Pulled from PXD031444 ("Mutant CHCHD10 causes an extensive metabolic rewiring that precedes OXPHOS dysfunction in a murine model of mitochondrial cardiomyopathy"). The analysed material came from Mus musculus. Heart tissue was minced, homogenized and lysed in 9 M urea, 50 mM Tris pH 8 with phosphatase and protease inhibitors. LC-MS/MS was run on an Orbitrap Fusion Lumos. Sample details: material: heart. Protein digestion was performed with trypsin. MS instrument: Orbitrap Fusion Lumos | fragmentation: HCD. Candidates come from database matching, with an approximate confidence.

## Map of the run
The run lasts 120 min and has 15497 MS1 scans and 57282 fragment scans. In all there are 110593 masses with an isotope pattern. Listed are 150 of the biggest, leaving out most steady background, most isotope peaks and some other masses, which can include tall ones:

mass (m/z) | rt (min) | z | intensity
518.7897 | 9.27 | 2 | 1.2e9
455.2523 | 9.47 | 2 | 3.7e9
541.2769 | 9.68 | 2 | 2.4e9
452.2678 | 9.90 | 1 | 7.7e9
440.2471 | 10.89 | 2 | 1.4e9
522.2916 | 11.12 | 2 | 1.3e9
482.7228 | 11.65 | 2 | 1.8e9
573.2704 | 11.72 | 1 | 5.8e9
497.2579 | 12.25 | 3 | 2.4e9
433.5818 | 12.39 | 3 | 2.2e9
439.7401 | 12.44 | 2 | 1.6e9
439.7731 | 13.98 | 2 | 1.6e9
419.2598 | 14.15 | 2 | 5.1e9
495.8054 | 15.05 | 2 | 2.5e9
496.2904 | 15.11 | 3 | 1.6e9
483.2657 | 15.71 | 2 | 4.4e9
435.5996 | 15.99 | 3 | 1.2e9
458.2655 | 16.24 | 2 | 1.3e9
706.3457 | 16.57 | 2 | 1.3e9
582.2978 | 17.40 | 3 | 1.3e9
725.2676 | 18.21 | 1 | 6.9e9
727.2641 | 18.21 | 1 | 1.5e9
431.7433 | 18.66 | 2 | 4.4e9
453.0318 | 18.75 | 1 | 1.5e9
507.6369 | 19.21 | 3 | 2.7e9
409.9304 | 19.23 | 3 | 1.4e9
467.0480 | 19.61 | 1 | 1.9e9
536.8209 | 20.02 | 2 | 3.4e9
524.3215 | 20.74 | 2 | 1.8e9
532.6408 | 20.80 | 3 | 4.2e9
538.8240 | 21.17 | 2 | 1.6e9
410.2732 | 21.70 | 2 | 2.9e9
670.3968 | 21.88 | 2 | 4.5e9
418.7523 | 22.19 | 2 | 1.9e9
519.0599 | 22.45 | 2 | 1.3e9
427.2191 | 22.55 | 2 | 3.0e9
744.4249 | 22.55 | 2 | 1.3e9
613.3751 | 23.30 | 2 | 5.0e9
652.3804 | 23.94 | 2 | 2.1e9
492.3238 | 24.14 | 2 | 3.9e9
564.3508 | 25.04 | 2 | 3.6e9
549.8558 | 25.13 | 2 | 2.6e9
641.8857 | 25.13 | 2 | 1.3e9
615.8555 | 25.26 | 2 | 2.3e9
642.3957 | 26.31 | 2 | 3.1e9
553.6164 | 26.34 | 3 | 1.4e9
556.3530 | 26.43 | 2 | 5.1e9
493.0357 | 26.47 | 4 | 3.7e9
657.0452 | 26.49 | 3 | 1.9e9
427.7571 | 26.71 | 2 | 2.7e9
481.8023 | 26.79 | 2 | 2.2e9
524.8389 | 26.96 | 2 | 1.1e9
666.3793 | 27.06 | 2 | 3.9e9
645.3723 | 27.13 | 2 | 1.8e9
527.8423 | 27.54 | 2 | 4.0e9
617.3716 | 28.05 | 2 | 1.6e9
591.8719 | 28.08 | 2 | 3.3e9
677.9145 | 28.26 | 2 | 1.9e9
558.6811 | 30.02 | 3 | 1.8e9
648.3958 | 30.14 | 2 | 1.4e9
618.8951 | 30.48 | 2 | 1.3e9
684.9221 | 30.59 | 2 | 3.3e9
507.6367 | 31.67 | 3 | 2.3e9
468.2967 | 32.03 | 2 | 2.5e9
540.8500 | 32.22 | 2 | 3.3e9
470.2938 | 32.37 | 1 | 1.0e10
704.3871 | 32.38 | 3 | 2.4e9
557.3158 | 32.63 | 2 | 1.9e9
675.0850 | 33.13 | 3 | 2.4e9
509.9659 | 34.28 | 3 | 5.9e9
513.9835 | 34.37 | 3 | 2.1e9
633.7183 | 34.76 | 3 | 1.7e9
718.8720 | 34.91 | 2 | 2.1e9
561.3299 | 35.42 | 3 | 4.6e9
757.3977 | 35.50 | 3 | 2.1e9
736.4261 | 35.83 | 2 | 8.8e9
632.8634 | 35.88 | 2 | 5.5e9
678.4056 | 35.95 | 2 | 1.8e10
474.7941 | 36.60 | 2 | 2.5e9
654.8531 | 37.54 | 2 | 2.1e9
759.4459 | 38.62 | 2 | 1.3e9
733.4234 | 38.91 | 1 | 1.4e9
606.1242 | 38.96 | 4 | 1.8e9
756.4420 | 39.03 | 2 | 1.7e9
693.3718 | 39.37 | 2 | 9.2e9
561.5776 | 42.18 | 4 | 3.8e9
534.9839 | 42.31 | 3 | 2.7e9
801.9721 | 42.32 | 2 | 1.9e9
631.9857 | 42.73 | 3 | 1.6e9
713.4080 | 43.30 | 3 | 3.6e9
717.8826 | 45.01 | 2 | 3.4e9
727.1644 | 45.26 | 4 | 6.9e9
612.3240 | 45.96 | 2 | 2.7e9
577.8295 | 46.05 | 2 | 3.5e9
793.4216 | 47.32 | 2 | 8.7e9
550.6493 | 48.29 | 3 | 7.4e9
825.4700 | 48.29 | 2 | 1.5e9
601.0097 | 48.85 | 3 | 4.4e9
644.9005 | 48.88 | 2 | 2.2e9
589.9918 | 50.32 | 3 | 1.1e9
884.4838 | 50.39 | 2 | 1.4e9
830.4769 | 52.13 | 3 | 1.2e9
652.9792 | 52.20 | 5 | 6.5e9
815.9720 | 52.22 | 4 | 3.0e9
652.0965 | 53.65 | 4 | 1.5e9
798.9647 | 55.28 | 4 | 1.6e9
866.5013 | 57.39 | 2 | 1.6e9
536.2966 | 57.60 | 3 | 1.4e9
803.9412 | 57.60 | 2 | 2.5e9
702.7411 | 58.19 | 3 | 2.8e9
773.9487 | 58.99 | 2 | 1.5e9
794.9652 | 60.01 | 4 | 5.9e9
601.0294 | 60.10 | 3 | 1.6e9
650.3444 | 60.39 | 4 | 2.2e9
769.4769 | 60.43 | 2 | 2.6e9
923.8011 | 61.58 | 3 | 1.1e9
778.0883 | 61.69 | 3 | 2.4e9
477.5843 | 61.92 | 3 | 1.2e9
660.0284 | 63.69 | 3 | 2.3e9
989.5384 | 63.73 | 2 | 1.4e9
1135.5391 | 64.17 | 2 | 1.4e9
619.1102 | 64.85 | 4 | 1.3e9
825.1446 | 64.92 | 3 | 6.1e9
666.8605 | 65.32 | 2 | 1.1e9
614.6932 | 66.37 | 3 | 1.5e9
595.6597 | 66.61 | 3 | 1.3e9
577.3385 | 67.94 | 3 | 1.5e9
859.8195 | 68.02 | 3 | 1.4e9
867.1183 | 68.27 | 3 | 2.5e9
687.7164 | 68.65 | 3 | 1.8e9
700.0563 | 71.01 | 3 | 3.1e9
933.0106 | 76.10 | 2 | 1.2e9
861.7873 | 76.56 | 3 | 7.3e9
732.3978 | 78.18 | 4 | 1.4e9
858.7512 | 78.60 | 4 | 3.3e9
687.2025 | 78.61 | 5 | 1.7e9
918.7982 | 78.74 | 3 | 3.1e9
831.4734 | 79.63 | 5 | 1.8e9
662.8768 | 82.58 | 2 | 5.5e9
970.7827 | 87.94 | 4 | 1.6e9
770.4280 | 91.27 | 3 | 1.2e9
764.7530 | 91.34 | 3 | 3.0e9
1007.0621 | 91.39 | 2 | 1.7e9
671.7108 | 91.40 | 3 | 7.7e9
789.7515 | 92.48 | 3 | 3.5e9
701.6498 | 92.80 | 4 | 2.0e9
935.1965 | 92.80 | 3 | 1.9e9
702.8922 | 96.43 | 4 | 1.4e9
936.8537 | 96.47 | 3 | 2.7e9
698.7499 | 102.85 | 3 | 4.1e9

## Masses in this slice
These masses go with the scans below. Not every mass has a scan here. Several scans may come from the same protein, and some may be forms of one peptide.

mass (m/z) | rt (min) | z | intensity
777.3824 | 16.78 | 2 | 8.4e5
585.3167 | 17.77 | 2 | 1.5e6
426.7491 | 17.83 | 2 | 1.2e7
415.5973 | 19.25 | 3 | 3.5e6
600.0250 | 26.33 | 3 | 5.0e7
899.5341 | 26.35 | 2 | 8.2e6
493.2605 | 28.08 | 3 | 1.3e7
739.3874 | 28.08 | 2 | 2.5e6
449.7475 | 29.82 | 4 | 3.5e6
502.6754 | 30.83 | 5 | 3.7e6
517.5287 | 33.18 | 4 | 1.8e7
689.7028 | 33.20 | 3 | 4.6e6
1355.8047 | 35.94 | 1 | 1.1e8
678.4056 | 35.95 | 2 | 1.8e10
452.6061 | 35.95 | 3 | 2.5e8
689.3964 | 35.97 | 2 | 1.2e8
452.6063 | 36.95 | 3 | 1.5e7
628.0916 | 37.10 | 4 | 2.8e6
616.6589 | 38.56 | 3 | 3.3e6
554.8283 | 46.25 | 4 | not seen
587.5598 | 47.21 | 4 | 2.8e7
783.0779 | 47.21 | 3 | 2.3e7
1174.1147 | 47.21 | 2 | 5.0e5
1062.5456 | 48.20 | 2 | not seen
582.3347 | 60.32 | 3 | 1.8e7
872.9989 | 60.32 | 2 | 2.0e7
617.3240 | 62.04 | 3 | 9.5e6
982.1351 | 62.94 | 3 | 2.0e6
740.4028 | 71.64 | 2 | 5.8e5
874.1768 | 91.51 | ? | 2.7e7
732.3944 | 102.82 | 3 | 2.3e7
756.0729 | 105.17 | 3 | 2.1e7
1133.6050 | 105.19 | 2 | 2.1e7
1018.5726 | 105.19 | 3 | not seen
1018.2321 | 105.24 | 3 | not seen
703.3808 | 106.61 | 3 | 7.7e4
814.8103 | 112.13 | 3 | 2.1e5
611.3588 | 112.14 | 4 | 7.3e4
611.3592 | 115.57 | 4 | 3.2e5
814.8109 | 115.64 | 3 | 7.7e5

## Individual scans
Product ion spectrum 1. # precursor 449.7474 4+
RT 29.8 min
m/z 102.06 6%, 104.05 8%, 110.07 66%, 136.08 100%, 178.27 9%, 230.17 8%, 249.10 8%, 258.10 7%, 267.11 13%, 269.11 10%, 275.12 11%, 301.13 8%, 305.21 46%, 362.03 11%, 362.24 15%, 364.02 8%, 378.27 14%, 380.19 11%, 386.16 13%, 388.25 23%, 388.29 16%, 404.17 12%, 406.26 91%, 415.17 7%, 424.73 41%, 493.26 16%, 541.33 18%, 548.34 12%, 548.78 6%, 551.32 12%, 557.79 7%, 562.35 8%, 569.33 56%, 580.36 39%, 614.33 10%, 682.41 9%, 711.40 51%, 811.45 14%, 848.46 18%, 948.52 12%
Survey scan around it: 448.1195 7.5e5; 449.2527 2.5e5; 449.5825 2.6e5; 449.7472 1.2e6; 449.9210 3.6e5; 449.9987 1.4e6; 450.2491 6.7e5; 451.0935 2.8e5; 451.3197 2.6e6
Possible peptides:
  [+304.2071]-TYLEHHMEK[+304.2071] [0.99]
From: Arsenite methyltransferase (As3mt, Q91WU5)
Marked peaks: 102.06 = imm E | 104.05 = imm M | 110.07 = imm H | 136.08 = imm Y | 249.10 = int(EH-H2O) | 267.11 = int(EH) | 269.11 = int(HM) | 275.12 = int(HH) | 305.21 = whole tag | 378.27 = a1 | 380.19 = int(LEH) | 386.16 = int(EHH-H2O) | 404.17 = int(EHH) | 406.26 = b1 | 424.73 = y4++ | 493.26 = y5++ | 541.33 = a2 | 548.78 = y6-H2O++ | 551.32 = b2-H2O | 557.79 = y6++ | 562.35 = y2-H2O | 569.33 = b2 | 580.36 = y2 | 614.33 = y7++ | 682.41 = b3 | 711.40 = y3 | 811.45 = b4 | 848.46 = y4 | 948.52 = b5

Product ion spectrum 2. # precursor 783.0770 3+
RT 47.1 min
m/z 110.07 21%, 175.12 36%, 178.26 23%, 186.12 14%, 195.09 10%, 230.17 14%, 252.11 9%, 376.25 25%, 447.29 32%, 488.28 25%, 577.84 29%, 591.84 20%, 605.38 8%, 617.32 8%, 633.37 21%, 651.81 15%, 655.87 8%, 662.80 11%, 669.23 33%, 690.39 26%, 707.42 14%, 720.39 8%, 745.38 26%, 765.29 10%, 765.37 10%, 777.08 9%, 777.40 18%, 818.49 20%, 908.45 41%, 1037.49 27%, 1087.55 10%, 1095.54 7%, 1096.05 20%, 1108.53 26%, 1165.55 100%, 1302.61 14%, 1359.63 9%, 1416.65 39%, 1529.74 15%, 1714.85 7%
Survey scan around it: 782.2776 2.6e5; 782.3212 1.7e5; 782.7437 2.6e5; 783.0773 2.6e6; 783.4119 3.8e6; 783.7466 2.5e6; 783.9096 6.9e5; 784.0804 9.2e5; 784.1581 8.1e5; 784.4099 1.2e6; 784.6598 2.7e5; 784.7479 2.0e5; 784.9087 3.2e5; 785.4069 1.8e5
Possible peptides:
  AAWGK[+304.2071]IGGHGAEYGAEALER [0.99]
From: Alpha globin 1 (Hba-a1, Q91VB8)
Marked peaks: 110.07 = imm H | 175.12 = y1 | 195.09 = int(GH) | 252.11 = int(GGH) | 488.28 = y4 | 591.84 = b9++ | 617.32 = y5 | 651.81 = y12++ | 655.87 = b11++ | 720.39 = b12++ | 745.38 = y7 | 765.37 = y15++ | 777.08 = precursor-H2O+++ | 777.40 = precursor-NH3+++ | 818.49 = b5 | 908.45 = y8 | 1037.49 = y9 | 1108.53 = y10 | 1165.55 = y11 | 1302.61 = y12 | 1359.63 = y13 | 1416.65 = y14 | 1529.74 = y15

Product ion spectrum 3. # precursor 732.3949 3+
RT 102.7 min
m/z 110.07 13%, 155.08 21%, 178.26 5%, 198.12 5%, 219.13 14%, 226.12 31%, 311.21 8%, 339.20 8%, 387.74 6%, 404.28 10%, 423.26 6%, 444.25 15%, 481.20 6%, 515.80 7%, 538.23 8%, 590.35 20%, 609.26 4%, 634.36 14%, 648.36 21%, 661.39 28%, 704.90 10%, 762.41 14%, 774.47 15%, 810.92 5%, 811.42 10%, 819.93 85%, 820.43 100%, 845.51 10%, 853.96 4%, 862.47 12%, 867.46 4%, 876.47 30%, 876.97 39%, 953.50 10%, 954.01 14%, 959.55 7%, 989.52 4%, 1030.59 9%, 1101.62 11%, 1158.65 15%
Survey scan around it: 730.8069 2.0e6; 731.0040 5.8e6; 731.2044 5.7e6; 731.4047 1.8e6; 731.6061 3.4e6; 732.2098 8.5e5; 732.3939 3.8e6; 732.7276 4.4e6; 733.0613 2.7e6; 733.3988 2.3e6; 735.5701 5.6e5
Possible peptides:
  [+304.2071]-VADALANAAGHLDDLPGALS [0.99]
From: Alpha globin 1 (Hba-a1, Q91VB8)
Marked peaks: 110.07 = imm H | 155.08 = int(PG) | 219.13 = y2 | 226.12 = int(PGA) | 339.20 = int(LPGA) | 404.28 = b1 | 444.25 = y5 | 481.20 = int(HLDD) | 590.35 = b3 | 648.36 = b11++ | 661.39 = b4 | 704.90 = b12++ | 762.41 = b13++ | 774.47 = b5 | 810.92 = b14-H2O++ | 811.42 = b14-NH3++ | 819.93 = b14++ | 820.43 = b14++ M+1 | 845.51 = b6 | 867.46 = b15-H2O++ | 876.47 = b15++ | 876.97 = b15++ M+1 | 953.50 = b17++ | 954.01 = b17++ M+1 | 959.55 = b7 | 1030.59 = b8 | 1101.62 = b9 | 1158.65 = b10

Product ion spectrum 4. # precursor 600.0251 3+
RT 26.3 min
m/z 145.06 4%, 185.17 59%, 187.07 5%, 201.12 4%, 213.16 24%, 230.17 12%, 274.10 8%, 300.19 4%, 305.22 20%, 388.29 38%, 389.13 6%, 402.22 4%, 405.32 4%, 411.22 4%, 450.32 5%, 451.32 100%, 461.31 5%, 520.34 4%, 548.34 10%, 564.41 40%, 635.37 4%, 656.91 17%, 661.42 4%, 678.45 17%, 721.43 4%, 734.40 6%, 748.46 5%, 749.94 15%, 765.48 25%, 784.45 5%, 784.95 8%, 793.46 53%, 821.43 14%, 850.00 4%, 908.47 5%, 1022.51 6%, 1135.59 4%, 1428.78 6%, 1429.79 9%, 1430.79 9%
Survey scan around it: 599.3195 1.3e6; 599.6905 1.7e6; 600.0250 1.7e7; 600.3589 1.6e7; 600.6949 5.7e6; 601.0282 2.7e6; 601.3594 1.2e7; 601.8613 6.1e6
Possible peptides:
  VLSGEDK[+304.2071]SNIK[+304.2071] [0.99]
From: Alpha globin 1 (Hba-a1, Q91VB8)
Marked peaks: 145.06 = int(SG) | 185.17 = a2 | 187.07 = int(GE) | 201.12 = int(LS) | 213.16 = b2 | 274.10 = int(SGE) | 300.19 = b3 | 305.22 = whole tag | 389.13 = int(SGED) | 451.32 = y1 | 520.34 = int(K[+304.2071]S) | 548.34 = int(DK[+304.2071]) | 564.41 = y2 | 635.37 = int(DK[+304.2071]S) | 656.91 = y6++ | 661.42 = y3-NH3 | 678.45 = y3 | 721.43 = y7++ | 734.40 = int(GEDK[+304.2071]) | 748.46 = y4-NH3 | 749.94 = y8++ | 765.48 = y4 | 784.45 = y9-H2O++ | 784.95 = y9-NH3++ | 793.46 = y9++ | 850.00 = y10++

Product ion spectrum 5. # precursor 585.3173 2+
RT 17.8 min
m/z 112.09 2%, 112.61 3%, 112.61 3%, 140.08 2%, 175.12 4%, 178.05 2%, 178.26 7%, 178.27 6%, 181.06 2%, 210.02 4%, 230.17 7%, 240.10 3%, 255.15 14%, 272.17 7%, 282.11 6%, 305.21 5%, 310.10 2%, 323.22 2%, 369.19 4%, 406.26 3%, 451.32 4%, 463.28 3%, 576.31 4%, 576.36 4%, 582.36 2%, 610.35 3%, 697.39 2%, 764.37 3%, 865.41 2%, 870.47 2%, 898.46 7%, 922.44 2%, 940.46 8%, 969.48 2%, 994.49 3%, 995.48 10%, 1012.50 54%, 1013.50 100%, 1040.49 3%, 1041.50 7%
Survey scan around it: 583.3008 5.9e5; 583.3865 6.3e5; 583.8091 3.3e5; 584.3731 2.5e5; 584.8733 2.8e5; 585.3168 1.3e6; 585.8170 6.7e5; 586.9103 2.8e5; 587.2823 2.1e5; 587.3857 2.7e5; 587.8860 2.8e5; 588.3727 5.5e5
Possible peptides:
  [+304.2071]-TGFSSNPR [0.99]
From: Cartilage intermediate layer protein 1 (Cilp, Q66K08)
Marked peaks: 112.09 = imm R-NH3 | 175.12 = y1 | 255.15 = y2-NH3 | 272.17 = y2 | 305.21 = whole tag | 369.19 = y3-NH3 | 406.26 = b1 | 463.28 = b2 | 576.31 = precursor-H2O++ | 582.36 = a3 | 610.35 = b3 | 697.39 = b4 | 764.37 = y7 | 870.47 = a6 | 898.46 = b6

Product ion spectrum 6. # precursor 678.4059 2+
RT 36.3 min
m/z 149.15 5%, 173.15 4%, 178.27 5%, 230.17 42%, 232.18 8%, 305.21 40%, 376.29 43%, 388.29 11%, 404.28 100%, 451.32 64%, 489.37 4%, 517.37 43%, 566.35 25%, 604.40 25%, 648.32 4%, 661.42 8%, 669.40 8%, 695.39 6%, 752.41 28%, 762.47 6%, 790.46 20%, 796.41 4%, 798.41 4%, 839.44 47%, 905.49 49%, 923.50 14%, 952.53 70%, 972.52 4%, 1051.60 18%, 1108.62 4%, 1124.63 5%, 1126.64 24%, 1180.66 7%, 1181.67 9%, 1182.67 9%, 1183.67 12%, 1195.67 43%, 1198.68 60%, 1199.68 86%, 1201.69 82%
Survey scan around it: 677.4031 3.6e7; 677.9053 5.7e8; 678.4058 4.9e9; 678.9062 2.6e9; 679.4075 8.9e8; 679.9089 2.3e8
Possible peptides:
  [+304.2071]-VLSGEDK[+304.2071] [0.99]
From: Alpha globin 1 (Hba-a1, Q91VB8)
Marked peaks: 305.21 = whole tag | 376.29 = a1 | 404.28 = b1 | 451.32 = y1 | 489.37 = a2 | 517.37 = b2 | 566.35 = y2 | 604.40 = b3 | 661.42 = b4 | 669.40 = precursor-H2O++ | 695.39 = y3 | 752.41 = y4 | 762.47 = a5 | 790.46 = b5 | 839.44 = y5 | 905.49 = b6 | 952.53 = y6

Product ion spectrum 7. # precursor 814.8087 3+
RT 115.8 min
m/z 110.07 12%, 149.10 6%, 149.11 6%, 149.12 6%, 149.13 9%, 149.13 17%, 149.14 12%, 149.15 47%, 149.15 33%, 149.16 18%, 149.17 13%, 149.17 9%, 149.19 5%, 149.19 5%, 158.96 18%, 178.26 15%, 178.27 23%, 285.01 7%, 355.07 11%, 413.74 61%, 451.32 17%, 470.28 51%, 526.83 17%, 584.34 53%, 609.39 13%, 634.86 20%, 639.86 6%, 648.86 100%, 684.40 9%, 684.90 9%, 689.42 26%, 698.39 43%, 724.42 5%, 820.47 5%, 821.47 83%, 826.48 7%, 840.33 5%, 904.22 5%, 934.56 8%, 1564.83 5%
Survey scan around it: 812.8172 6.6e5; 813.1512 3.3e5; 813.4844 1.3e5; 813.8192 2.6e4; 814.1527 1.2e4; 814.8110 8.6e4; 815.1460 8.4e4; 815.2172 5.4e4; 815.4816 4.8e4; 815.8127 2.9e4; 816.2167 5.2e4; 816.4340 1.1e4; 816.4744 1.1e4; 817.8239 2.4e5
Possible peptides:
  [+304.2071]-N[+0.9840]GVIHLIDEVLIPDSAK[+304.2071] [0.95]
From: Periostin (Postn, Q62009)
Marked peaks: 110.07 = imm H | 413.74 = b5++ | 451.32 = y1 | 470.28 = b6++ | 526.83 = b7++ | 584.34 = b8++ | 609.39 = y3 | 639.86 = b9-H2O++ | 648.86 = b9++ | 689.42 = b4 | 698.39 = b10++ | 724.42 = y4 | 821.47 = y5 | 826.48 = b5 | 934.56 = y6

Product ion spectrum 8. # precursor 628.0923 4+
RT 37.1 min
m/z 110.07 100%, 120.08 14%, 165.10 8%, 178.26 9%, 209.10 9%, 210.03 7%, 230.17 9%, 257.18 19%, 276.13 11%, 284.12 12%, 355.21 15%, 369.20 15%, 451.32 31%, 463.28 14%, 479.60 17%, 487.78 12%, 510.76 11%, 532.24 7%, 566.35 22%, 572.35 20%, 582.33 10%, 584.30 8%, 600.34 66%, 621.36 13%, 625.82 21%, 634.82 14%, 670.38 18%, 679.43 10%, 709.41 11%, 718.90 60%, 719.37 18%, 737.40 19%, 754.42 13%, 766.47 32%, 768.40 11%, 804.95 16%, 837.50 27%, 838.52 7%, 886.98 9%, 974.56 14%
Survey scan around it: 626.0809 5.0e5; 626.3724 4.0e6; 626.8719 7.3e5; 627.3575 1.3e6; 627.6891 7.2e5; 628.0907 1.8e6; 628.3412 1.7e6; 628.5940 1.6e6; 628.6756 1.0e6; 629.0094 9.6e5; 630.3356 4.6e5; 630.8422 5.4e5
Possible peptides:
  [+304.2071]-ASHHPADFTPAVHASLDK[+304.2071] [0.99]
From: Alpha globin 1 (Hba-a1, Q91VB8)
Marked peaks: 110.07 = imm H | 120.08 = imm F | 209.10 = int(HA) | 284.12 = int(PAD) | 369.20 = b4++ | 451.32 = y1 | 463.28 = b2 | 487.78 = y6++ | 510.76 = b7++ | 532.24 = int(PADFT) | 566.35 = y2 | 572.35 = a3 | 582.33 = b3-H2O | 584.30 = b8++ | 600.34 = b3 | 621.36 = y9++ | 625.82 = b9-H2O++ | 634.82 = b9++ | 679.43 = y3 | 709.41 = a4 | 737.40 = b4 | 766.47 = y4 | 768.40 = b12++ | 837.50 = y5 | 886.98 = y14++ | 974.56 = y6

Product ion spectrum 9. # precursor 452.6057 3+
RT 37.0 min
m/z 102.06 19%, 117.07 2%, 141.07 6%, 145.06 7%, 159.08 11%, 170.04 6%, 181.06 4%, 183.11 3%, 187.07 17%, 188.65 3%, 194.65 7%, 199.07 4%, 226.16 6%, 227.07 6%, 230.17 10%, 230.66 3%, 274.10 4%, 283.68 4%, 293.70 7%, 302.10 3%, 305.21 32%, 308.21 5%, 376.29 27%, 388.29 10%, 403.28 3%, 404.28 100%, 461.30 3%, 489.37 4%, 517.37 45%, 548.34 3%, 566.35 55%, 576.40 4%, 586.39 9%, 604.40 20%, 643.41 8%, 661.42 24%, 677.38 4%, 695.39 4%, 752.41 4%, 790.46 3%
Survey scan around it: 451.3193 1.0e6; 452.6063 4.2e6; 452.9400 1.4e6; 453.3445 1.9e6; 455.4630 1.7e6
Same neutral mass as scan 6, at another charge. Recurring here: that scan's b1, b2, b3, b4, b5, y2, y3 and y4.
Possible peptides:
  [+304.2071]-VLSGEDK[+304.2071] [0.99]
From: Alpha globin 1 (Hba-a1, Q91VB8)
Marked peaks: 102.06 = imm E | 117.07 = int(SG-CO) | 145.06 = int(SG) | 159.08 = int(GE-CO) | 187.07 = int(GE) | 226.16 = y1++ | 274.10 = int(SGE) | 283.68 = y2++ | 302.10 = int(GED) | 305.21 = whole tag | 376.29 = a1 | 404.28 = b1 | 489.37 = a2 | 517.37 = b2 | 548.34 = y2-H2O | 566.35 = y2 | 576.40 = a3 | 586.39 = b3-H2O | 604.40 = b3 | 643.41 = b4-H2O | 661.42 = b4 | 677.38 = y3-H2O | 695.39 = y3 | 752.41 = y4 | 790.46 = b5

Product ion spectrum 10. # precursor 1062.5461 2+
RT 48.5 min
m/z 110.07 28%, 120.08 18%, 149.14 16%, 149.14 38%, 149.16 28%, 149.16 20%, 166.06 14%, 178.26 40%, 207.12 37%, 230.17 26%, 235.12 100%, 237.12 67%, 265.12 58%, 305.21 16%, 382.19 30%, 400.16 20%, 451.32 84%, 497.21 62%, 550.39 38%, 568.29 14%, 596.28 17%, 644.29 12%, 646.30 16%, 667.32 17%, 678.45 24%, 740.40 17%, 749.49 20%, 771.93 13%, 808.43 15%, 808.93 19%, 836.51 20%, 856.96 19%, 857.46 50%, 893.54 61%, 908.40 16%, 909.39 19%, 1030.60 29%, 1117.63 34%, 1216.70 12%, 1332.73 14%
Possible peptides:
  TYFPHFDVSHGSAQVK[+304.2071] [0.99]
From: Alpha globin 1 (Hba-a1, Q91VB8)
Marked peaks: 110.07 = imm H | 120.08 = imm F | 207.12 = int(PH-CO) | 235.12 = int(PH) | 237.12 = a2 | 265.12 = b2 | 305.21 = whole tag | 382.19 = int(FPH) | 400.16 = int(HFD) | 451.32 = y1 | 497.21 = int(PHFD) | 550.39 = y2 | 596.28 = int(PHFDV) | 646.30 = b5 | 678.45 = y3 | 749.49 = y4 | 808.43 = y12++ | 808.93 = y12++ M+1 | 836.51 = y5 | 856.96 = y13++ | 893.54 = y6 | 908.40 = b7 | 1030.60 = y7 | 1117.63 = y8 | 1216.70 = y9

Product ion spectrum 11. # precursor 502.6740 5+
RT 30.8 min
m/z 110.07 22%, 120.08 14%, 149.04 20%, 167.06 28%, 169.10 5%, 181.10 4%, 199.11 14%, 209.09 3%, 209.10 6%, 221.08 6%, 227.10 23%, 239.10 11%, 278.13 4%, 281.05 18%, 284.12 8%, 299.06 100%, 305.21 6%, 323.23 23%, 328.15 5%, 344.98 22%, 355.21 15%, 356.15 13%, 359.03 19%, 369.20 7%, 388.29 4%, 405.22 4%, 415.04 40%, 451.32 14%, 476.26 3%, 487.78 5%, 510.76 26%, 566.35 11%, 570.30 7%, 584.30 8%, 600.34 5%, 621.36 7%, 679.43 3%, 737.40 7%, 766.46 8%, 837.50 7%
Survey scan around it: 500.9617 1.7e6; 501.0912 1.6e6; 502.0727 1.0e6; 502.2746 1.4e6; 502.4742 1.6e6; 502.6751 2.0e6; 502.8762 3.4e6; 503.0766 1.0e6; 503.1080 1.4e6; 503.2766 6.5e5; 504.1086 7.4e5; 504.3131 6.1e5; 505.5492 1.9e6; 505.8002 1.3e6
Same neutral mass as scan 8, at another charge, but 6 min earlier. The peaks in common include that scan's b8++, y1, y2, y3, y4, y5, y6++ and y9++.
Possible peptides:
  [+304.2071]-ASHHPADFTPAVHASLDK[+304.2071] [0.99]
From: Alpha globin 1 (Hba-a1, Q91VB8)
Marked peaks: 110.07 = imm H | 120.08 = imm F | 284.12 = int(PAD) | 305.21 = whole tag | 369.20 = b4++ | 405.22 = int(PAVH) | 451.32 = y1 | 476.26 = int(PAVHA) | 487.78 = y6++ | 510.76 = b7++ | 566.35 = y2 | 584.30 = b8++ | 600.34 = b3 | 621.36 = y9++ | 679.43 = y3 | 737.40 = b4 | 766.46 = y4 | 837.50 = y5

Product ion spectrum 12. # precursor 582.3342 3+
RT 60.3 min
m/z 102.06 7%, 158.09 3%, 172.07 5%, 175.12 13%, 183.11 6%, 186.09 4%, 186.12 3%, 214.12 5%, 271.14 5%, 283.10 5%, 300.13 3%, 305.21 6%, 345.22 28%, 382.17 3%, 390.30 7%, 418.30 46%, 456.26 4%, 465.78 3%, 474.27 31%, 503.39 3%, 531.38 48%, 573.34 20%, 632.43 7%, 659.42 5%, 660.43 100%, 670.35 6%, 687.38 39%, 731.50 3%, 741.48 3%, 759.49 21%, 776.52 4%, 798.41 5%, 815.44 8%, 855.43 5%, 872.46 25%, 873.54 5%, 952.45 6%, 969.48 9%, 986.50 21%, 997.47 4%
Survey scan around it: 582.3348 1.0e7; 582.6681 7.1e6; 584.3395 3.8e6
Possible peptides:
  [+304.2071]-LIEVNGQNVEGLR [0.99]
From: Na(+)/H(+) exchange regulatory cofactor NHE-RF2 (Nherf2, Q9JHL1)
Marked peaks: 102.06 = imm E | 158.09 = y1-NH3 | 172.07 = int(NG) | 175.12 = y1 | 186.09 = int(GQ) | 186.12 = int(VN-CO) | 214.12 = int(VN) | 271.14 = int(VNG) | 300.13 = int(NGQ) | 305.21 = whole tag | 345.22 = y3 | 390.30 = a1 | 418.30 = b1 | 456.26 = y4-H2O | 474.27 = y4 | 503.39 = a2 | 531.38 = b2 | 573.34 = y5 | 632.43 = a3 | 660.43 = b3 | 670.35 = y6-NH3 | 687.38 = y6 | 731.50 = a4 | 741.48 = b4-H2O | 759.49 = b4 | 798.41 = y7-NH3 | 815.44 = y7 | 855.43 = y8-NH3 | 872.46 = y8 | 873.54 = b5 | 969.48 = y9-NH3 | 986.50 = y9

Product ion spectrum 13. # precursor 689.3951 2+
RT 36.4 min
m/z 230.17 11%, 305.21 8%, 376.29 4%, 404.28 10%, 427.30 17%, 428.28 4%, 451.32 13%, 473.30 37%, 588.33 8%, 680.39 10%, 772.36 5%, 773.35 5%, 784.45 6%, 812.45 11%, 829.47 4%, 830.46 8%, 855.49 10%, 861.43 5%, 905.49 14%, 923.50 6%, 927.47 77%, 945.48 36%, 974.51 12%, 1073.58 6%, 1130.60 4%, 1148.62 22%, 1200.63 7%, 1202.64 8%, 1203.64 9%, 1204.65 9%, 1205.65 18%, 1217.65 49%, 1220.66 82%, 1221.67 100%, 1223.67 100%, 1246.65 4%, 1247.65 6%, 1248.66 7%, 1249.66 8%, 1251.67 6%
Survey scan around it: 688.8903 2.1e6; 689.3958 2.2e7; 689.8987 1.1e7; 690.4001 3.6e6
Against scan 6, the neutral mass is about 21.98 Da heavier. The peaks in common include scan 6's b1 and y1. Moved by the same mass: scan 6's b6 to 927.47, y2 to 588.33, y5 to 861.43, y6 to 974.51.
Possible peptides:
  [+304.2071]-VLSGEDK[+304.2071] with a sodium ion in place of a proton (+21.982 Da) (unlocalised) [0.90]
From: Alpha globin 1 (Hba-a1, Q91VB8)
Marked peaks: 305.21 = whole tag | 376.29 = a1 | 404.28 = b1 | 451.32 = y1 | 588.33 = y2 | 680.39 = precursor-H2O++ | 861.43 = y5 | 927.47 = b6 | 974.51 = y6

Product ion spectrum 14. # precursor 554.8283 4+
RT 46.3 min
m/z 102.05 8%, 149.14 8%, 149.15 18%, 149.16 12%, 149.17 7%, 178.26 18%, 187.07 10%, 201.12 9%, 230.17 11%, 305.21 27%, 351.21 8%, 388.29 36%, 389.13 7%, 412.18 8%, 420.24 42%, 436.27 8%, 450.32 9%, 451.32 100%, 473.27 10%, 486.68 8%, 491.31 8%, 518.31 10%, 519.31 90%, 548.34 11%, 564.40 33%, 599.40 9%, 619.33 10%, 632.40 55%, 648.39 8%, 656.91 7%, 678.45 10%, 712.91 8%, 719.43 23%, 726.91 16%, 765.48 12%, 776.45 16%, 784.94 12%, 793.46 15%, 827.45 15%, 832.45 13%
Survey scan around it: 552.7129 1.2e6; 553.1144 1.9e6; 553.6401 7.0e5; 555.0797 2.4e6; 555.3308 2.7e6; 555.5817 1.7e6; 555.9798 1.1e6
Possible peptides: unidentified

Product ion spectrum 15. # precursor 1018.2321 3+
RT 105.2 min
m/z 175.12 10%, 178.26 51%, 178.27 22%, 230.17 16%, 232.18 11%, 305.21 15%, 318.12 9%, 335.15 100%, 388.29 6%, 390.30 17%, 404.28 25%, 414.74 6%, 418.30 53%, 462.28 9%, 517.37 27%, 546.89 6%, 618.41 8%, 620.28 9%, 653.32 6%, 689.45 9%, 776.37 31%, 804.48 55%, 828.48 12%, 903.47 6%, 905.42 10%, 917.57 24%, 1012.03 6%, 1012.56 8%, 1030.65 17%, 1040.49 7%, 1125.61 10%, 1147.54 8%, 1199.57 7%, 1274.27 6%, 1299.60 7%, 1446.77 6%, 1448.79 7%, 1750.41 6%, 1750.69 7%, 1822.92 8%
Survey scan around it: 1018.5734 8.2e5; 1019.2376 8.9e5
Possible peptides:
  [+304.2071]-LVTADIITVENK[+304.2071]ELEGVLGDC[+57.0215]R [0.99]
From: Arsenite methyltransferase (As3mt, Q91WU5)
Marked peaks: 175.12 = y1 | 305.21 = whole tag | 318.12 = y2-NH3 | 335.15 = y2 | 390.30 = a1 | 418.30 = b1 | 517.37 = b2 | 618.41 = b3 | 620.28 = y5 | 689.45 = b4 | 776.37 = y7 | 804.48 = b5 | 905.42 = y8 | 917.57 = b6 | 1012.03 = y15++ | 1012.56 = precursor-NH3+++ | 1030.65 = b7 | 1147.54 = y10 | 1822.92 = y13

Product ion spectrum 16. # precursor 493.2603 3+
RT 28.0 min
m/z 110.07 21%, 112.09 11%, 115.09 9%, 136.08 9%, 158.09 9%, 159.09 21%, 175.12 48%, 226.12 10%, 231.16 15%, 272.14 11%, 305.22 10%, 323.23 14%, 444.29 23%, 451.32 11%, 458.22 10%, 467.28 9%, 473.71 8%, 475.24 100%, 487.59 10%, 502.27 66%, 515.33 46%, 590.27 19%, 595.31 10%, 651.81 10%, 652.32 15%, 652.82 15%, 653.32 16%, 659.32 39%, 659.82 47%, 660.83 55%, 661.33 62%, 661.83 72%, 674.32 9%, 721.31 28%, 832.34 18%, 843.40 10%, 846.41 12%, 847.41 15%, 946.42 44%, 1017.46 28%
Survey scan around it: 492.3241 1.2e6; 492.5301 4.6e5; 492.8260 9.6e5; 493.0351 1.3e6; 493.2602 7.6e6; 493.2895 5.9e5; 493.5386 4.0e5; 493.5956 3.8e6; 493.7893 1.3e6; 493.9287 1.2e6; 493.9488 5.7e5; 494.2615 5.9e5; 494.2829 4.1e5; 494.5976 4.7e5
Possible peptides:
  [+304.2071]-RAPQMDWNR [0.99]
From: Na(+)/H(+) exchange regulatory cofactor NHE-RF2 (Nherf2, Q9JHL1)
Marked peaks: 112.09 = imm R-NH3 | 158.09 = y1-NH3 | 159.09 = imm W | 175.12 = y1 | 226.12 = int(PQ) | 231.16 = b1++ | 272.14 = y2-NH3 | 305.22 = whole tag | 458.22 = y3-NH3 | 473.71 = y7++ | 475.24 = y3 | 487.59 = precursor-NH3+++ | 502.27 = b6++ | 515.33 = b2-NH3 | 590.27 = y4 | 595.31 = b7++ | 721.31 = y5 | 832.34 = y6-NH3 | 946.42 = y7 | 1017.46 = y8

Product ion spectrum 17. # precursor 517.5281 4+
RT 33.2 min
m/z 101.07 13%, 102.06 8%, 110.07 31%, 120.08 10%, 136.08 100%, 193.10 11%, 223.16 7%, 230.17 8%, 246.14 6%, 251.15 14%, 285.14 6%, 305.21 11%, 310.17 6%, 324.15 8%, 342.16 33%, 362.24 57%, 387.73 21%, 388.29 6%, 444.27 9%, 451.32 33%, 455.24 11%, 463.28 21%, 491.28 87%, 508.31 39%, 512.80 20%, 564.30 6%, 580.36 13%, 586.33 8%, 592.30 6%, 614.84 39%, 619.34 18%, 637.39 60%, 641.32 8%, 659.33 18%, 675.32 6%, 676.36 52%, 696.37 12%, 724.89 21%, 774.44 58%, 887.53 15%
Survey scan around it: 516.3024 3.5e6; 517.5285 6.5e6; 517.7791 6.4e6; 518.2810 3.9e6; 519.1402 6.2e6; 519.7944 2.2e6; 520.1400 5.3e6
Possible peptides:
  [+304.2071]-GEQGYGFHLHGEK[+304.2071] [0.99]
From: Na(+)/H(+) exchange regulatory cofactor NHE-RF2 (Nherf2, Q9JHL1)
Marked peaks: 101.07 = imm Q | 102.06 = imm E | 110.07 = imm H | 120.08 = imm F | 136.08 = imm Y | 223.16 = int(HL-CO) | 251.15 = int(HL) | 285.14 = int(FH) | 305.21 = whole tag | 342.16 = int(GFH) | 362.24 = b1 | 387.73 = y4++ | 444.27 = y5++ | 451.32 = y1 | 455.24 = int(GFHL) | 463.28 = a2 | 491.28 = b2 | 512.80 = y6++ | 580.36 = y2 | 586.33 = y7++ | 614.84 = y8++ | 619.34 = b3 | 637.39 = y3 | 659.33 = b4-NH3 | 676.36 = b4 | 696.37 = y9++ | 724.89 = y10++ | 774.44 = y4 | 887.53 = y5

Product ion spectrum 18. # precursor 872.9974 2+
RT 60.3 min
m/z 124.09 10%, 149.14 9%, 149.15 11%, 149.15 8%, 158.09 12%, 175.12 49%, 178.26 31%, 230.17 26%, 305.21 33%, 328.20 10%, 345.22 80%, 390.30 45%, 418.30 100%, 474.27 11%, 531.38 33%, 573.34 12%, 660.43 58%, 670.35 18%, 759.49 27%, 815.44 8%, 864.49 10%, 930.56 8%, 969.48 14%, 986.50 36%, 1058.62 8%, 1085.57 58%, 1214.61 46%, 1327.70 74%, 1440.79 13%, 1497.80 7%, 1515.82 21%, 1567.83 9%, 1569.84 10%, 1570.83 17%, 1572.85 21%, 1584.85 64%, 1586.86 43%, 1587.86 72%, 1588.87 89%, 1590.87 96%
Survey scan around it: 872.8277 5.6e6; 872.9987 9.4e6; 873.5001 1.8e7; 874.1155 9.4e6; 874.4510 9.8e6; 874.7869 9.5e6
Same neutral mass as scan 12, at another charge and at about the same time. Shared peaks include scan 12's b3, b4, y1, y3, y4, y5, y7 and y9.
Possible peptides:
  [+304.2071]-LIEVNGQNVEGLR [0.99]
From: Na(+)/H(+) exchange regulatory cofactor NHE-RF2 (Nherf2, Q9JHL1)
Marked peaks: 158.09 = y1-NH3 | 175.12 = y1 | 305.21 = whole tag | 328.20 = y3-NH3 | 345.22 = y3 | 390.30 = a1 | 418.30 = b1 | 474.27 = y4 | 531.38 = b2 | 573.34 = y5 | 660.43 = b3 | 670.35 = y6-NH3 | 759.49 = b4 | 815.44 = y7 | 864.49 = precursor-NH3++ | 930.56 = b6 | 969.48 = y9-NH3 | 986.50 = y9 | 1058.62 = b7 | 1085.57 = y10 | 1214.61 = y11 | 1327.70 = y12

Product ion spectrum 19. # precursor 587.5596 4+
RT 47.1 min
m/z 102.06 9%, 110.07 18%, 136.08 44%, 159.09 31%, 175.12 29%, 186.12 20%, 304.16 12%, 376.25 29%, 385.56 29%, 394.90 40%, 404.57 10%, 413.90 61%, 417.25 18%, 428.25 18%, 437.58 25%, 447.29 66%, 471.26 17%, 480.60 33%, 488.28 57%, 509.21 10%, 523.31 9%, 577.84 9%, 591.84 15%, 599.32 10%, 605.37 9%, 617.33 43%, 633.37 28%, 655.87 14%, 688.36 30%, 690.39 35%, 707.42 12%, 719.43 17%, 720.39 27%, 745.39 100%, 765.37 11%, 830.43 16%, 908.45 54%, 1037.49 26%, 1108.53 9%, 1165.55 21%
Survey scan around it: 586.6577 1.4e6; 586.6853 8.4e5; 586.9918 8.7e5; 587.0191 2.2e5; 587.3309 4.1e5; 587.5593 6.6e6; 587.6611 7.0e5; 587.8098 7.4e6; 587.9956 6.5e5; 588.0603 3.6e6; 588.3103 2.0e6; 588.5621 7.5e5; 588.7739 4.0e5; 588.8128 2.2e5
The same neutral mass as scan 2, at another charge and at about the same time. Shared peaks include that scan's y4, y5, y7, y8, y9, y10, y11 and y15++.
Possible peptides:
  AAWGK[+304.2071]IGGHGAEYGAEALER [0.99]
From: Alpha globin 1 (Hba-a1, Q91VB8)
Marked peaks: 102.06 = imm E | 110.07 = imm H | 136.08 = imm Y | 159.09 = imm W | 175.12 = y1 | 304.16 = y2 | 394.90 = b9+++ | 413.90 = b10+++ | 417.25 = y3 | 437.58 = b11+++ | 480.60 = b12+++ | 488.28 = y4 | 523.31 = b8++ | 591.84 = b9++ | 599.32 = y5-H2O | 617.33 = y5 | 655.87 = b11++ | 688.36 = y6 | 720.39 = b12++ | 745.39 = y7 | 765.37 = y15++ | 830.43 = b14++ | 908.45 = y8 | 1037.49 = y9 | 1108.53 = y10 | 1165.55 = y11

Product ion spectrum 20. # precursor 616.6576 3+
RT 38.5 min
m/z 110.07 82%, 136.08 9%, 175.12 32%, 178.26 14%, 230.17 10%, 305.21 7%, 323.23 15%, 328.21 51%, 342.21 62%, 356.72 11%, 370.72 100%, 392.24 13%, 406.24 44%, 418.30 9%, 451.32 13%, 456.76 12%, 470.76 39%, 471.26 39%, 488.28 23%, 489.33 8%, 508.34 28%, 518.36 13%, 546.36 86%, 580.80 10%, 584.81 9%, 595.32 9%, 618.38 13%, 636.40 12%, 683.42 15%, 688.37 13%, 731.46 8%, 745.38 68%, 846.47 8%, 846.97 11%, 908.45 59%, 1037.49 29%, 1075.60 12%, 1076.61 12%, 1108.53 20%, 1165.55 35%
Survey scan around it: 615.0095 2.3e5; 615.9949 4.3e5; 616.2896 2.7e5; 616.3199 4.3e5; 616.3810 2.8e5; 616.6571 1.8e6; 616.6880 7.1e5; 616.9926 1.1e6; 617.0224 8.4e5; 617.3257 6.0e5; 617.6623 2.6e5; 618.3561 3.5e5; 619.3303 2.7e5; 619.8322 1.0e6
Possible peptides: unknown

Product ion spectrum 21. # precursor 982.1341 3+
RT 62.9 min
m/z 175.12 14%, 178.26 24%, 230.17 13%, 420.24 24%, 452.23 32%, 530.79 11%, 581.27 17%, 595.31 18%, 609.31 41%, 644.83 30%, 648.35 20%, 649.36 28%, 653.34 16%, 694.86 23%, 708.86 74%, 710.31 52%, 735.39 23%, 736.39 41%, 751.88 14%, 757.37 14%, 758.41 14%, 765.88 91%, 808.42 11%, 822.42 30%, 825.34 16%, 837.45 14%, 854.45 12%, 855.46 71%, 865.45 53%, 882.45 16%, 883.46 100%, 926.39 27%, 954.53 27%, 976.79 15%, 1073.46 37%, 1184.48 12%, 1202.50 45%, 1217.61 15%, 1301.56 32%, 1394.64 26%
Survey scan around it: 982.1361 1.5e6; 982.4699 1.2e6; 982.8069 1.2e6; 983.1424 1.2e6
Possible peptides:
  [+304.2071]-ARENPSEEAQNLVEFTDEEGYGR [0.99]
From: Splicing factor 3A subunit 3 (Sf3a3, Q9D554)
Marked peaks: 175.12 = y1 | 452.23 = y4 | 581.27 = y5 | 609.31 = b8++ | 644.83 = b9++ | 708.86 = b10++ | 710.31 = y6 | 757.37 = b11-NH3++ | 758.41 = b4-NH3 | 765.88 = b11++ | 822.42 = b12++ | 825.34 = y7 | 855.46 = b5-NH3 | 926.39 = y8 | 1073.46 = y9 | 1184.48 = y10-H2O | 1202.50 = y10 | 1217.61 = b8 | 1301.56 = y11

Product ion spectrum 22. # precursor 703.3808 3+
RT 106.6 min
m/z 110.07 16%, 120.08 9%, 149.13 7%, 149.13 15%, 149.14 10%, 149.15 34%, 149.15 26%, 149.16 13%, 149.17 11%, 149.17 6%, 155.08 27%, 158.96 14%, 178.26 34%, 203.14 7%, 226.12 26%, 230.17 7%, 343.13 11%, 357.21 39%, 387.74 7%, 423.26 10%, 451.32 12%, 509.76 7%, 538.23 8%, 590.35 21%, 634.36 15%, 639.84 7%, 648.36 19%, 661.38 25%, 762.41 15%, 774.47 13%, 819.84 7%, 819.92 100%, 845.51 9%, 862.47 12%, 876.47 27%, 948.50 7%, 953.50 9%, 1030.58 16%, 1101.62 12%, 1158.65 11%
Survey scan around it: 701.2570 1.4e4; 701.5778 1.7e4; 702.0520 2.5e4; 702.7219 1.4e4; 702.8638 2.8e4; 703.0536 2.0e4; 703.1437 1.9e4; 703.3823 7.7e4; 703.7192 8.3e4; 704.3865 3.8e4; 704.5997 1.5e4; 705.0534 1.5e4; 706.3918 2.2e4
Relative to scan 3, this peptide measures about 87.04 Da lighter. Shared peaks include scan 3's b8, b9, b10, b11++, b13++, b14++, b15++ and b17++. Shifted by that mass: scan 3's y5 to 357.21 (y4 here).
Possible peptides:
  [+304.2071]-VADALANAAGHLDDLPGAL [0.99]
From: Alpha globin 1 (Hba-a1, Q91VB8)
Marked peaks: 110.07 = imm H | 155.08 = int(PG) | 203.14 = y2 | 226.12 = int(PGA) | 357.21 = y4 | 590.35 = b3 | 639.84 = b11-NH3++ | 648.36 = b11++ | 661.38 = b4 | 762.41 = b13++ | 774.47 = b5 | 819.92 = b14++ | 845.51 = b6 | 876.47 = b15++ | 953.50 = b17++ | 1030.58 = b8 | 1101.62 = b9 | 1158.65 = b10

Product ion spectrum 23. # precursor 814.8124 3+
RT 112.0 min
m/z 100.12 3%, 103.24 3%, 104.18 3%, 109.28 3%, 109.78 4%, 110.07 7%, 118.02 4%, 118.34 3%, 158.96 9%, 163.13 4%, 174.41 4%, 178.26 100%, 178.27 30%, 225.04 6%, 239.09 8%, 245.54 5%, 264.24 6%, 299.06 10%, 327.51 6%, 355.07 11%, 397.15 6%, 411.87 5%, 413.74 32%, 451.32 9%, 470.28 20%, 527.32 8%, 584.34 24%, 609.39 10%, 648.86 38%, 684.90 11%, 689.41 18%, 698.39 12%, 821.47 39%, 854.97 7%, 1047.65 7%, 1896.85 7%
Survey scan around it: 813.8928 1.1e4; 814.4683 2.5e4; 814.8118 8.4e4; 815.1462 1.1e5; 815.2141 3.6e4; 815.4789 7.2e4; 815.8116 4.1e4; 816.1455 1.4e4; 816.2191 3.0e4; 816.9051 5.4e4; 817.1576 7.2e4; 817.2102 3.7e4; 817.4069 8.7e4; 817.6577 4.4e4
Same precursor as scan 7, but 4 min earlier. The peaks in common include that scan's b5++, b6++, b8++, b9++, b10++, y1, y3 and y5.
Possible peptides:
  [+304.2071]-N[+0.9840]GVIHLIDEVLIPDSAK[+304.2071] [0.90]
From: Periostin (Postn, Q62009)
Marked peaks: 110.07 = imm H | 413.74 = b5++ | 451.32 = y1 | 470.28 = b6++ | 584.34 = b8++ | 609.39 = y3 | 648.86 = b9++ | 689.41 = b4 | 698.39 = b10++ | 821.47 = y5 | 1047.65 = y7

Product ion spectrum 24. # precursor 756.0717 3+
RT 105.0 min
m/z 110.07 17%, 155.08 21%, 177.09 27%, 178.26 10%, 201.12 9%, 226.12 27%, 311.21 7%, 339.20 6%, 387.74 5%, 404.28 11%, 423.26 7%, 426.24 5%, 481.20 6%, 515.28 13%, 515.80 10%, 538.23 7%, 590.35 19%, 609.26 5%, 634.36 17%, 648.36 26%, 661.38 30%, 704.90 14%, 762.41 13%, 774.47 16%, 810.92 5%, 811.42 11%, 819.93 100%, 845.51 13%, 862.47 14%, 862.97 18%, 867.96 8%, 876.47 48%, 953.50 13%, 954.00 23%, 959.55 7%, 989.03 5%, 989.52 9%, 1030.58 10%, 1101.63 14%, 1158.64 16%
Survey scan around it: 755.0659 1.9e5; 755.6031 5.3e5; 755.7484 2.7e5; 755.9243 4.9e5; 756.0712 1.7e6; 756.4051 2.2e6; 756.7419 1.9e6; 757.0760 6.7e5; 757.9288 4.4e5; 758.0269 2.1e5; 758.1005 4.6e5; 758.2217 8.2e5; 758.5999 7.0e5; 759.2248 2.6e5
Against scan 3, this peptide measures about 71.03 Da heavier. Shared peaks include scan 3's b9, b10, b11++, b12++, b13++, b14++, b15++ and b17++. Shifted by that mass: scan 3's y5 to 515.28 (y6 here).
Possible peptides:
  [+304.2071]-VADALANAAGHLDDLPGALSA [0.99]
From: Alpha globin 1 (Hba-a1, Q91VB8)
Marked peaks: 110.07 = imm H | 155.08 = int(PG) | 177.09 = y2 | 201.12 = int(LS) | 226.12 = int(PGA) | 339.20 = int(LPGA) | 404.28 = b1 | 426.24 = int(PGALS) | 481.20 = int(HLDD) | 515.28 = y6 | 590.35 = b3 | 648.36 = b11++ | 661.38 = b4 | 704.90 = b12++ | 762.41 = b13++ | 774.47 = b5 | 810.92 = b14-H2O++ | 811.42 = b14-NH3++ | 819.93 = b14++ | 845.51 = b6 | 867.96 = b15-NH3++ | 876.47 = b15++ | 953.50 = b17++ | 954.00 = b17++ M+1 | 959.55 = b7 | 989.03 = b18++ | 989.52 = b18++ M+1 | 1030.58 = b8 | 1101.63 = b9 | 1158.64 = b10

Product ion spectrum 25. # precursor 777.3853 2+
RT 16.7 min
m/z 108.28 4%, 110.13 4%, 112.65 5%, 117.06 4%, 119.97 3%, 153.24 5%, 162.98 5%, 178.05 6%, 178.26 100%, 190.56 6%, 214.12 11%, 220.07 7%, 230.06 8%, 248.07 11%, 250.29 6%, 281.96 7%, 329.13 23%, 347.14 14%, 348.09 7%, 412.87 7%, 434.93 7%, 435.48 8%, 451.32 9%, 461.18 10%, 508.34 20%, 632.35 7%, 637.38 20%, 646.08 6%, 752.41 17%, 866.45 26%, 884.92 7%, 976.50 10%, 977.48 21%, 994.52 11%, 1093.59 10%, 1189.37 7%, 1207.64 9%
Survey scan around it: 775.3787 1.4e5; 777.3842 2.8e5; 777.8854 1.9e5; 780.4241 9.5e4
Possible peptides:
  C[+57.0215]SVNVQNDEGK[+304.2071] [0.99]
From: Endothelial cell-selective adhesion molecule (Esam, Q925F2)
Marked peaks: 214.12 = int(VN) | 220.07 = a2 | 230.06 = b2-H2O | 248.07 = b2 | 329.13 = b3-H2O | 347.14 = b3 | 451.32 = y1 | 461.18 = b4 | 508.34 = y2 | 637.38 = y3 | 752.41 = y4 | 866.45 = y5 | 976.50 = y6-H2O | 977.48 = y6-NH3 | 994.52 = y6

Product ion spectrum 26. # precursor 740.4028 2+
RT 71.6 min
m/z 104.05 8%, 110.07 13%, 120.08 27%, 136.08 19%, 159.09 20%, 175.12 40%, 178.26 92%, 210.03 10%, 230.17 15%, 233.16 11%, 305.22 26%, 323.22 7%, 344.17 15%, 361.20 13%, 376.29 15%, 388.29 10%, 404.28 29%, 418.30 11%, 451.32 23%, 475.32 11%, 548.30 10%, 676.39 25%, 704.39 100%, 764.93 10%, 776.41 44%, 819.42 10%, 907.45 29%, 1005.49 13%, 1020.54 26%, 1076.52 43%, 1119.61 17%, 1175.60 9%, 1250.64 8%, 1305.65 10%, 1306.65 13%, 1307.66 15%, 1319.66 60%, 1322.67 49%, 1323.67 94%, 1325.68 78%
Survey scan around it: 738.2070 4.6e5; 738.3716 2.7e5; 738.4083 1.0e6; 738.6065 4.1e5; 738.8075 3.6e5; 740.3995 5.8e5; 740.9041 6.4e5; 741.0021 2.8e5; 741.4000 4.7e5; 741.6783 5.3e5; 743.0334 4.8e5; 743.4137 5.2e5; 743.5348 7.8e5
Possible peptides:
  [+304.2071]-VAGEDMLVWR [0.99]
From: LEM domain-containing protein 2 (Lemd2, Q6DVA0)
Marked peaks: 104.05 = imm M | 159.09 = imm W | 175.12 = y1 | 305.22 = whole tag | 344.17 = y2-NH3 | 361.20 = y2 | 376.29 = a1 | 404.28 = b1 | 475.32 = b2 | 704.39 = y5 | 776.41 = b5 | 819.42 = y6 | 907.45 = b6 | 1005.49 = y8 | 1020.54 = b7 | 1076.52 = y9 | 1119.61 = b8

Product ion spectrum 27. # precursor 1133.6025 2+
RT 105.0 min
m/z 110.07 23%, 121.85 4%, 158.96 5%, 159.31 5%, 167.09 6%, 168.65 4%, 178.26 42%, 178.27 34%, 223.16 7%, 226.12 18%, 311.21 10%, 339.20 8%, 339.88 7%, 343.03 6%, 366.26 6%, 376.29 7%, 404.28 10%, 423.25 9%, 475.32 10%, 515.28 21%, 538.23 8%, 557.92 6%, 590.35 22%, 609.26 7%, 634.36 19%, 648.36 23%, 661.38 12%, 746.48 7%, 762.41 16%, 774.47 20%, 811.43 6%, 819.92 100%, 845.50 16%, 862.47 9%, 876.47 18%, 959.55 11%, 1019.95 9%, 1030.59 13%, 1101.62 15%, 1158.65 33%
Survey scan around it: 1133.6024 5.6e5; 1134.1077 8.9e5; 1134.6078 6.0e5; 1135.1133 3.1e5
The same neutral mass as scan 24, at another charge and at about the same time. Shared peaks include scan 24's b8, b9, b10, b11++, b13++, b14++, b15++ and y6.
Possible peptides:
  [+304.2071]-VADALANAAGHLDDLPGALSA [0.99]
From: Alpha globin 1 (Hba-a1, Q91VB8)
Marked peaks: 110.07 = imm H | 226.12 = int(PGA) | 339.20 = int(LPGA) | 376.29 = a1 | 404.28 = b1 | 475.32 = b2 | 515.28 = y6 | 590.35 = b3 | 648.36 = b11++ | 661.38 = b4 | 746.48 = a5 | 762.41 = b13++ | 774.47 = b5 | 819.92 = b14++ | 845.50 = b6 | 876.47 = b15++ | 959.55 = b7 | 1030.59 = b8 | 1101.62 = b9 | 1158.65 = b10

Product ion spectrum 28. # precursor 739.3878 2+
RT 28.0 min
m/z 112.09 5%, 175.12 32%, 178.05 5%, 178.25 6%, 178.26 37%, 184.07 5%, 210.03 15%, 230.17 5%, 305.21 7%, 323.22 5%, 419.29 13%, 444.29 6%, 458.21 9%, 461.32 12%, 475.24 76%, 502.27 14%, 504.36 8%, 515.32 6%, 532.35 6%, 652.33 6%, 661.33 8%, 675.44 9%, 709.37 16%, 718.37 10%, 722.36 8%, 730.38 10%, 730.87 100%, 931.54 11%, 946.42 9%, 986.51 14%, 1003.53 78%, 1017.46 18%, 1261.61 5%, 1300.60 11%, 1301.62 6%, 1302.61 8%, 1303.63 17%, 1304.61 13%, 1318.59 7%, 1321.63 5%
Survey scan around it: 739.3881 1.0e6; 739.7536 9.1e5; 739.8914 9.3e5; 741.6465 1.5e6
The same neutral mass as scan 16, at another charge and at about the same time. The peaks in common include that scan's b6++, y1, y3, y7 and y8.
Possible peptides:
  [+304.2071]-RAPQMDWNR [0.95]
From: Na(+)/H(+) exchange regulatory cofactor NHE-RF2 (Nherf2, Q9JHL1)
Marked peaks: 112.09 = imm R-NH3 | 175.12 = y1 | 305.21 = whole tag | 458.21 = y3-NH3 | 461.32 = b1 | 475.24 = y3 | 502.27 = b6++ | 504.36 = a2 | 515.32 = b2-NH3 | 532.35 = b2 | 652.33 = b8++ | 730.38 = precursor-H2O++ | 730.87 = precursor-NH3++ | 946.42 = y7 | 986.51 = b6-NH3 | 1003.53 = b6 | 1017.46 = y8

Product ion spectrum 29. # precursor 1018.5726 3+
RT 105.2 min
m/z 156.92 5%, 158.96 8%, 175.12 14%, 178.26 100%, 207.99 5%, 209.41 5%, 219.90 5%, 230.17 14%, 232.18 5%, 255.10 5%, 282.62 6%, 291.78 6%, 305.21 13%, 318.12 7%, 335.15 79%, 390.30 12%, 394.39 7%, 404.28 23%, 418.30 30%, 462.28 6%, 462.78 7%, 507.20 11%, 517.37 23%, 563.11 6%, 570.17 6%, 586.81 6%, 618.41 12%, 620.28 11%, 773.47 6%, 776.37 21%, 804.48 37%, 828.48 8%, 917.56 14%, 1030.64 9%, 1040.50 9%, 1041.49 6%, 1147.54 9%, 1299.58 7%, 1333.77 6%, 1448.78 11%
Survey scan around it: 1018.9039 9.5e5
Possible peptides:
  [+304.2071]-LVTADIITVENK[+304.2071]ELEGVLGDC[+57.0215]R via the M+1 peak [0.98]
From: Arsenite methyltransferase (As3mt, Q91WU5)
Marked peaks: 175.12 = y1 | 305.21 = whole tag | 318.12 = y2-NH3 | 335.15 = y2 | 390.30 = a1 | 418.30 = b1 | 507.20 = y4 | 517.37 = b2 | 618.41 = b3 | 620.28 = y5 | 776.37 = y7 | 804.48 = b5 | 917.56 = b6 | 1030.64 = b7 | 1147.54 = y10

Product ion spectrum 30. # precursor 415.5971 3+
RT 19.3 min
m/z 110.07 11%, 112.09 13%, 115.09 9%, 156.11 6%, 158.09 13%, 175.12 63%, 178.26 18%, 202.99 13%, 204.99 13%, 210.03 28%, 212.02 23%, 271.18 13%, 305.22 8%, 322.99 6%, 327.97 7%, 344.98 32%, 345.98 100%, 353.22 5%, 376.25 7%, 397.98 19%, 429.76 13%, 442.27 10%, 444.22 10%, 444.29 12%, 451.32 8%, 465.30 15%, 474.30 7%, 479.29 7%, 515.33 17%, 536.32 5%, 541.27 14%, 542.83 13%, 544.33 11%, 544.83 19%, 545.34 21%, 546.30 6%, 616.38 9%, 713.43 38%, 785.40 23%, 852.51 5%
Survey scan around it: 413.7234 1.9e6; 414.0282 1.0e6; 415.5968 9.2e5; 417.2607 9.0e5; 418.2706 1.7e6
Possible peptides:
  [+304.2071]-ARPAASVLR [0.99]
From: LEM domain-containing protein 2 (Lemd2, Q6DVA0)
Marked peaks: 112.09 = imm R-NH3 | 158.09 = y1-NH3 | 175.12 = y1 | 271.18 = y2-NH3 | 305.22 = whole tag | 376.25 = b1 | 429.76 = b6++ | 474.30 = y4 | 479.29 = b7++ | 515.33 = b2-NH3 | 545.34 = y5 | 616.38 = y6 | 713.43 = y7 | 852.51 = y8-NH3

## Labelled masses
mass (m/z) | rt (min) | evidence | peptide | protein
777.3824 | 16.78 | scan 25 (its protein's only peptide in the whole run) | C[+57.0215]SVNVQNDEGK[+304.2071] | Esam (rests on one peptide)
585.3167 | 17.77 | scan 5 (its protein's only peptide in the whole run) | [+304.2071]-TGFSSNPR | Cilp (rests on one peptide)
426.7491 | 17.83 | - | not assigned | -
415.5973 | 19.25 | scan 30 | [+304.2071]-ARPAASVLR | Lemd2
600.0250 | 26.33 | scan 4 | VLSGEDK[+304.2071]SNIK[+304.2071] | Hba-a1
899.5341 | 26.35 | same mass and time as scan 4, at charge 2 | VLSGEDK[+304.2071]SNIK[+304.2071] | Hba-a1
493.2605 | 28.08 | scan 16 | [+304.2071]-RAPQMDWNR | Nherf2
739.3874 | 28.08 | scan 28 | [+304.2071]-RAPQMDWNR | Nherf2
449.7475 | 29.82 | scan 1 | [+304.2071]-TYLEHHMEK[+304.2071] | As3mt
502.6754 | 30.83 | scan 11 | [+304.2071]-ASHHPADFTPAVHASLDK[+304.2071] | Hba-a1
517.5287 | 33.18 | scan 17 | [+304.2071]-GEQGYGFHLHGEK[+304.2071] | Nherf2
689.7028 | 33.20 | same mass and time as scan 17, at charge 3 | [+304.2071]-GEQGYGFHLHGEK[+304.2071] | Nherf2
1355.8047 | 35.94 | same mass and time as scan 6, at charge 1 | [+304.2071]-VLSGEDK[+304.2071] | Hba-a1
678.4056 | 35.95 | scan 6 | [+304.2071]-VLSGEDK[+304.2071] | Hba-a1
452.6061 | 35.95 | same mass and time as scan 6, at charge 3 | [+304.2071]-VLSGEDK[+304.2071] | Hba-a1
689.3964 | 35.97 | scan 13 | [+304.2071]-VLSGEDK[+304.2071] plus a sodium ion in place of a proton (+21.982 Da), site not determined | Hba-a1
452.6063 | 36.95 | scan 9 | [+304.2071]-VLSGEDK[+304.2071] | Hba-a1
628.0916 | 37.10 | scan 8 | [+304.2071]-ASHHPADFTPAVHASLDK[+304.2071] | Hba-a1
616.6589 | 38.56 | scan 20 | not assigned | -
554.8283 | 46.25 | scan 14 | not assigned | -
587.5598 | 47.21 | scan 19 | AAWGK[+304.2071]IGGHGAEYGAEALER | Hba-a1
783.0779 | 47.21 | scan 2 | AAWGK[+304.2071]IGGHGAEYGAEALER | Hba-a1
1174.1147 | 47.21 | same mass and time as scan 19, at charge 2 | AAWGK[+304.2071]IGGHGAEYGAEALER | Hba-a1
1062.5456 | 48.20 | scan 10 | TYFPHFDVSHGSAQVK[+304.2071] | Hba-a1
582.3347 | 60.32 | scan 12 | [+304.2071]-LIEVNGQNVEGLR | Nherf2
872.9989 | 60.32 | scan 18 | [+304.2071]-LIEVNGQNVEGLR | Nherf2
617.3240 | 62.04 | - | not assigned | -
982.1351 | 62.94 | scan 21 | [+304.2071]-ARENPSEEAQNLVEFTDEEGYGR | Sf3a3
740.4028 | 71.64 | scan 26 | [+304.2071]-VAGEDMLVWR | Lemd2
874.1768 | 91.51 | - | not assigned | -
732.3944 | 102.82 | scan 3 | [+304.2071]-VADALANAAGHLDDLPGALS | Hba-a1
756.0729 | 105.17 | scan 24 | [+304.2071]-VADALANAAGHLDDLPGALSA | Hba-a1
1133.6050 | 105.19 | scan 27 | [+304.2071]-VADALANAAGHLDDLPGALSA | Hba-a1
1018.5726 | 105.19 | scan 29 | [+304.2071]-LVTADIITVENK[+304.2071]ELEGVLGDC[+57.0215]R via the M+1 peak | As3mt
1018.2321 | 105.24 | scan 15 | [+304.2071]-LVTADIITVENK[+304.2071]ELEGVLGDC[+57.0215]R | As3mt
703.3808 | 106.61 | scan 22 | [+304.2071]-VADALANAAGHLDDLPGAL | Hba-a1
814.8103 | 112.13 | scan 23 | [+304.2071]-N[+0.9840]GVIHLIDEVLIPDSAK[+304.2071] | Postn
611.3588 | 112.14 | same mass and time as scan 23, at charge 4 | [+304.2071]-N[+0.9840]GVIHLIDEVLIPDSAK[+304.2071] | Postn
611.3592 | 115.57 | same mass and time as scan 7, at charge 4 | [+304.2071]-N[+0.9840]GVIHLIDEVLIPDSAK[+304.2071] | Postn
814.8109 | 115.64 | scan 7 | [+304.2071]-N[+0.9840]GVIHLIDEVLIPDSAK[+304.2071] | Postn

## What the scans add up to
- Scans 1, 15 and 29: 2 peptides of Arsenite methyltransferase (As3mt, Q91WU5). These scans cover residues 114-122 and 231-252 of its 376 residues.
- Scans 2, 3, 4, 6, 8, 9, 10, 11, 13, 19, 22, 24 and 27: 8 peptides of Alpha globin 1 (Hba-a1, Q91VB8). These scans cover residues 2-32, 42-57, 63-83 and 111-128 of its 142 residues.
- Scans 12, 16, 17, 18 and 28: 3 peptides of Na(+)/H(+) exchange regulatory cofactor NHE-RF2 (Nherf2, Q9JHL1). These scans cover residues 17-29, 196-208 and 321-329 of its 337 residues.
- Scans 26 and 30: 2 peptides of LEM domain-containing protein 2 (Lemd2, Q6DVA0). These scans cover residues 82-90 and 490-499 of its 511 residues.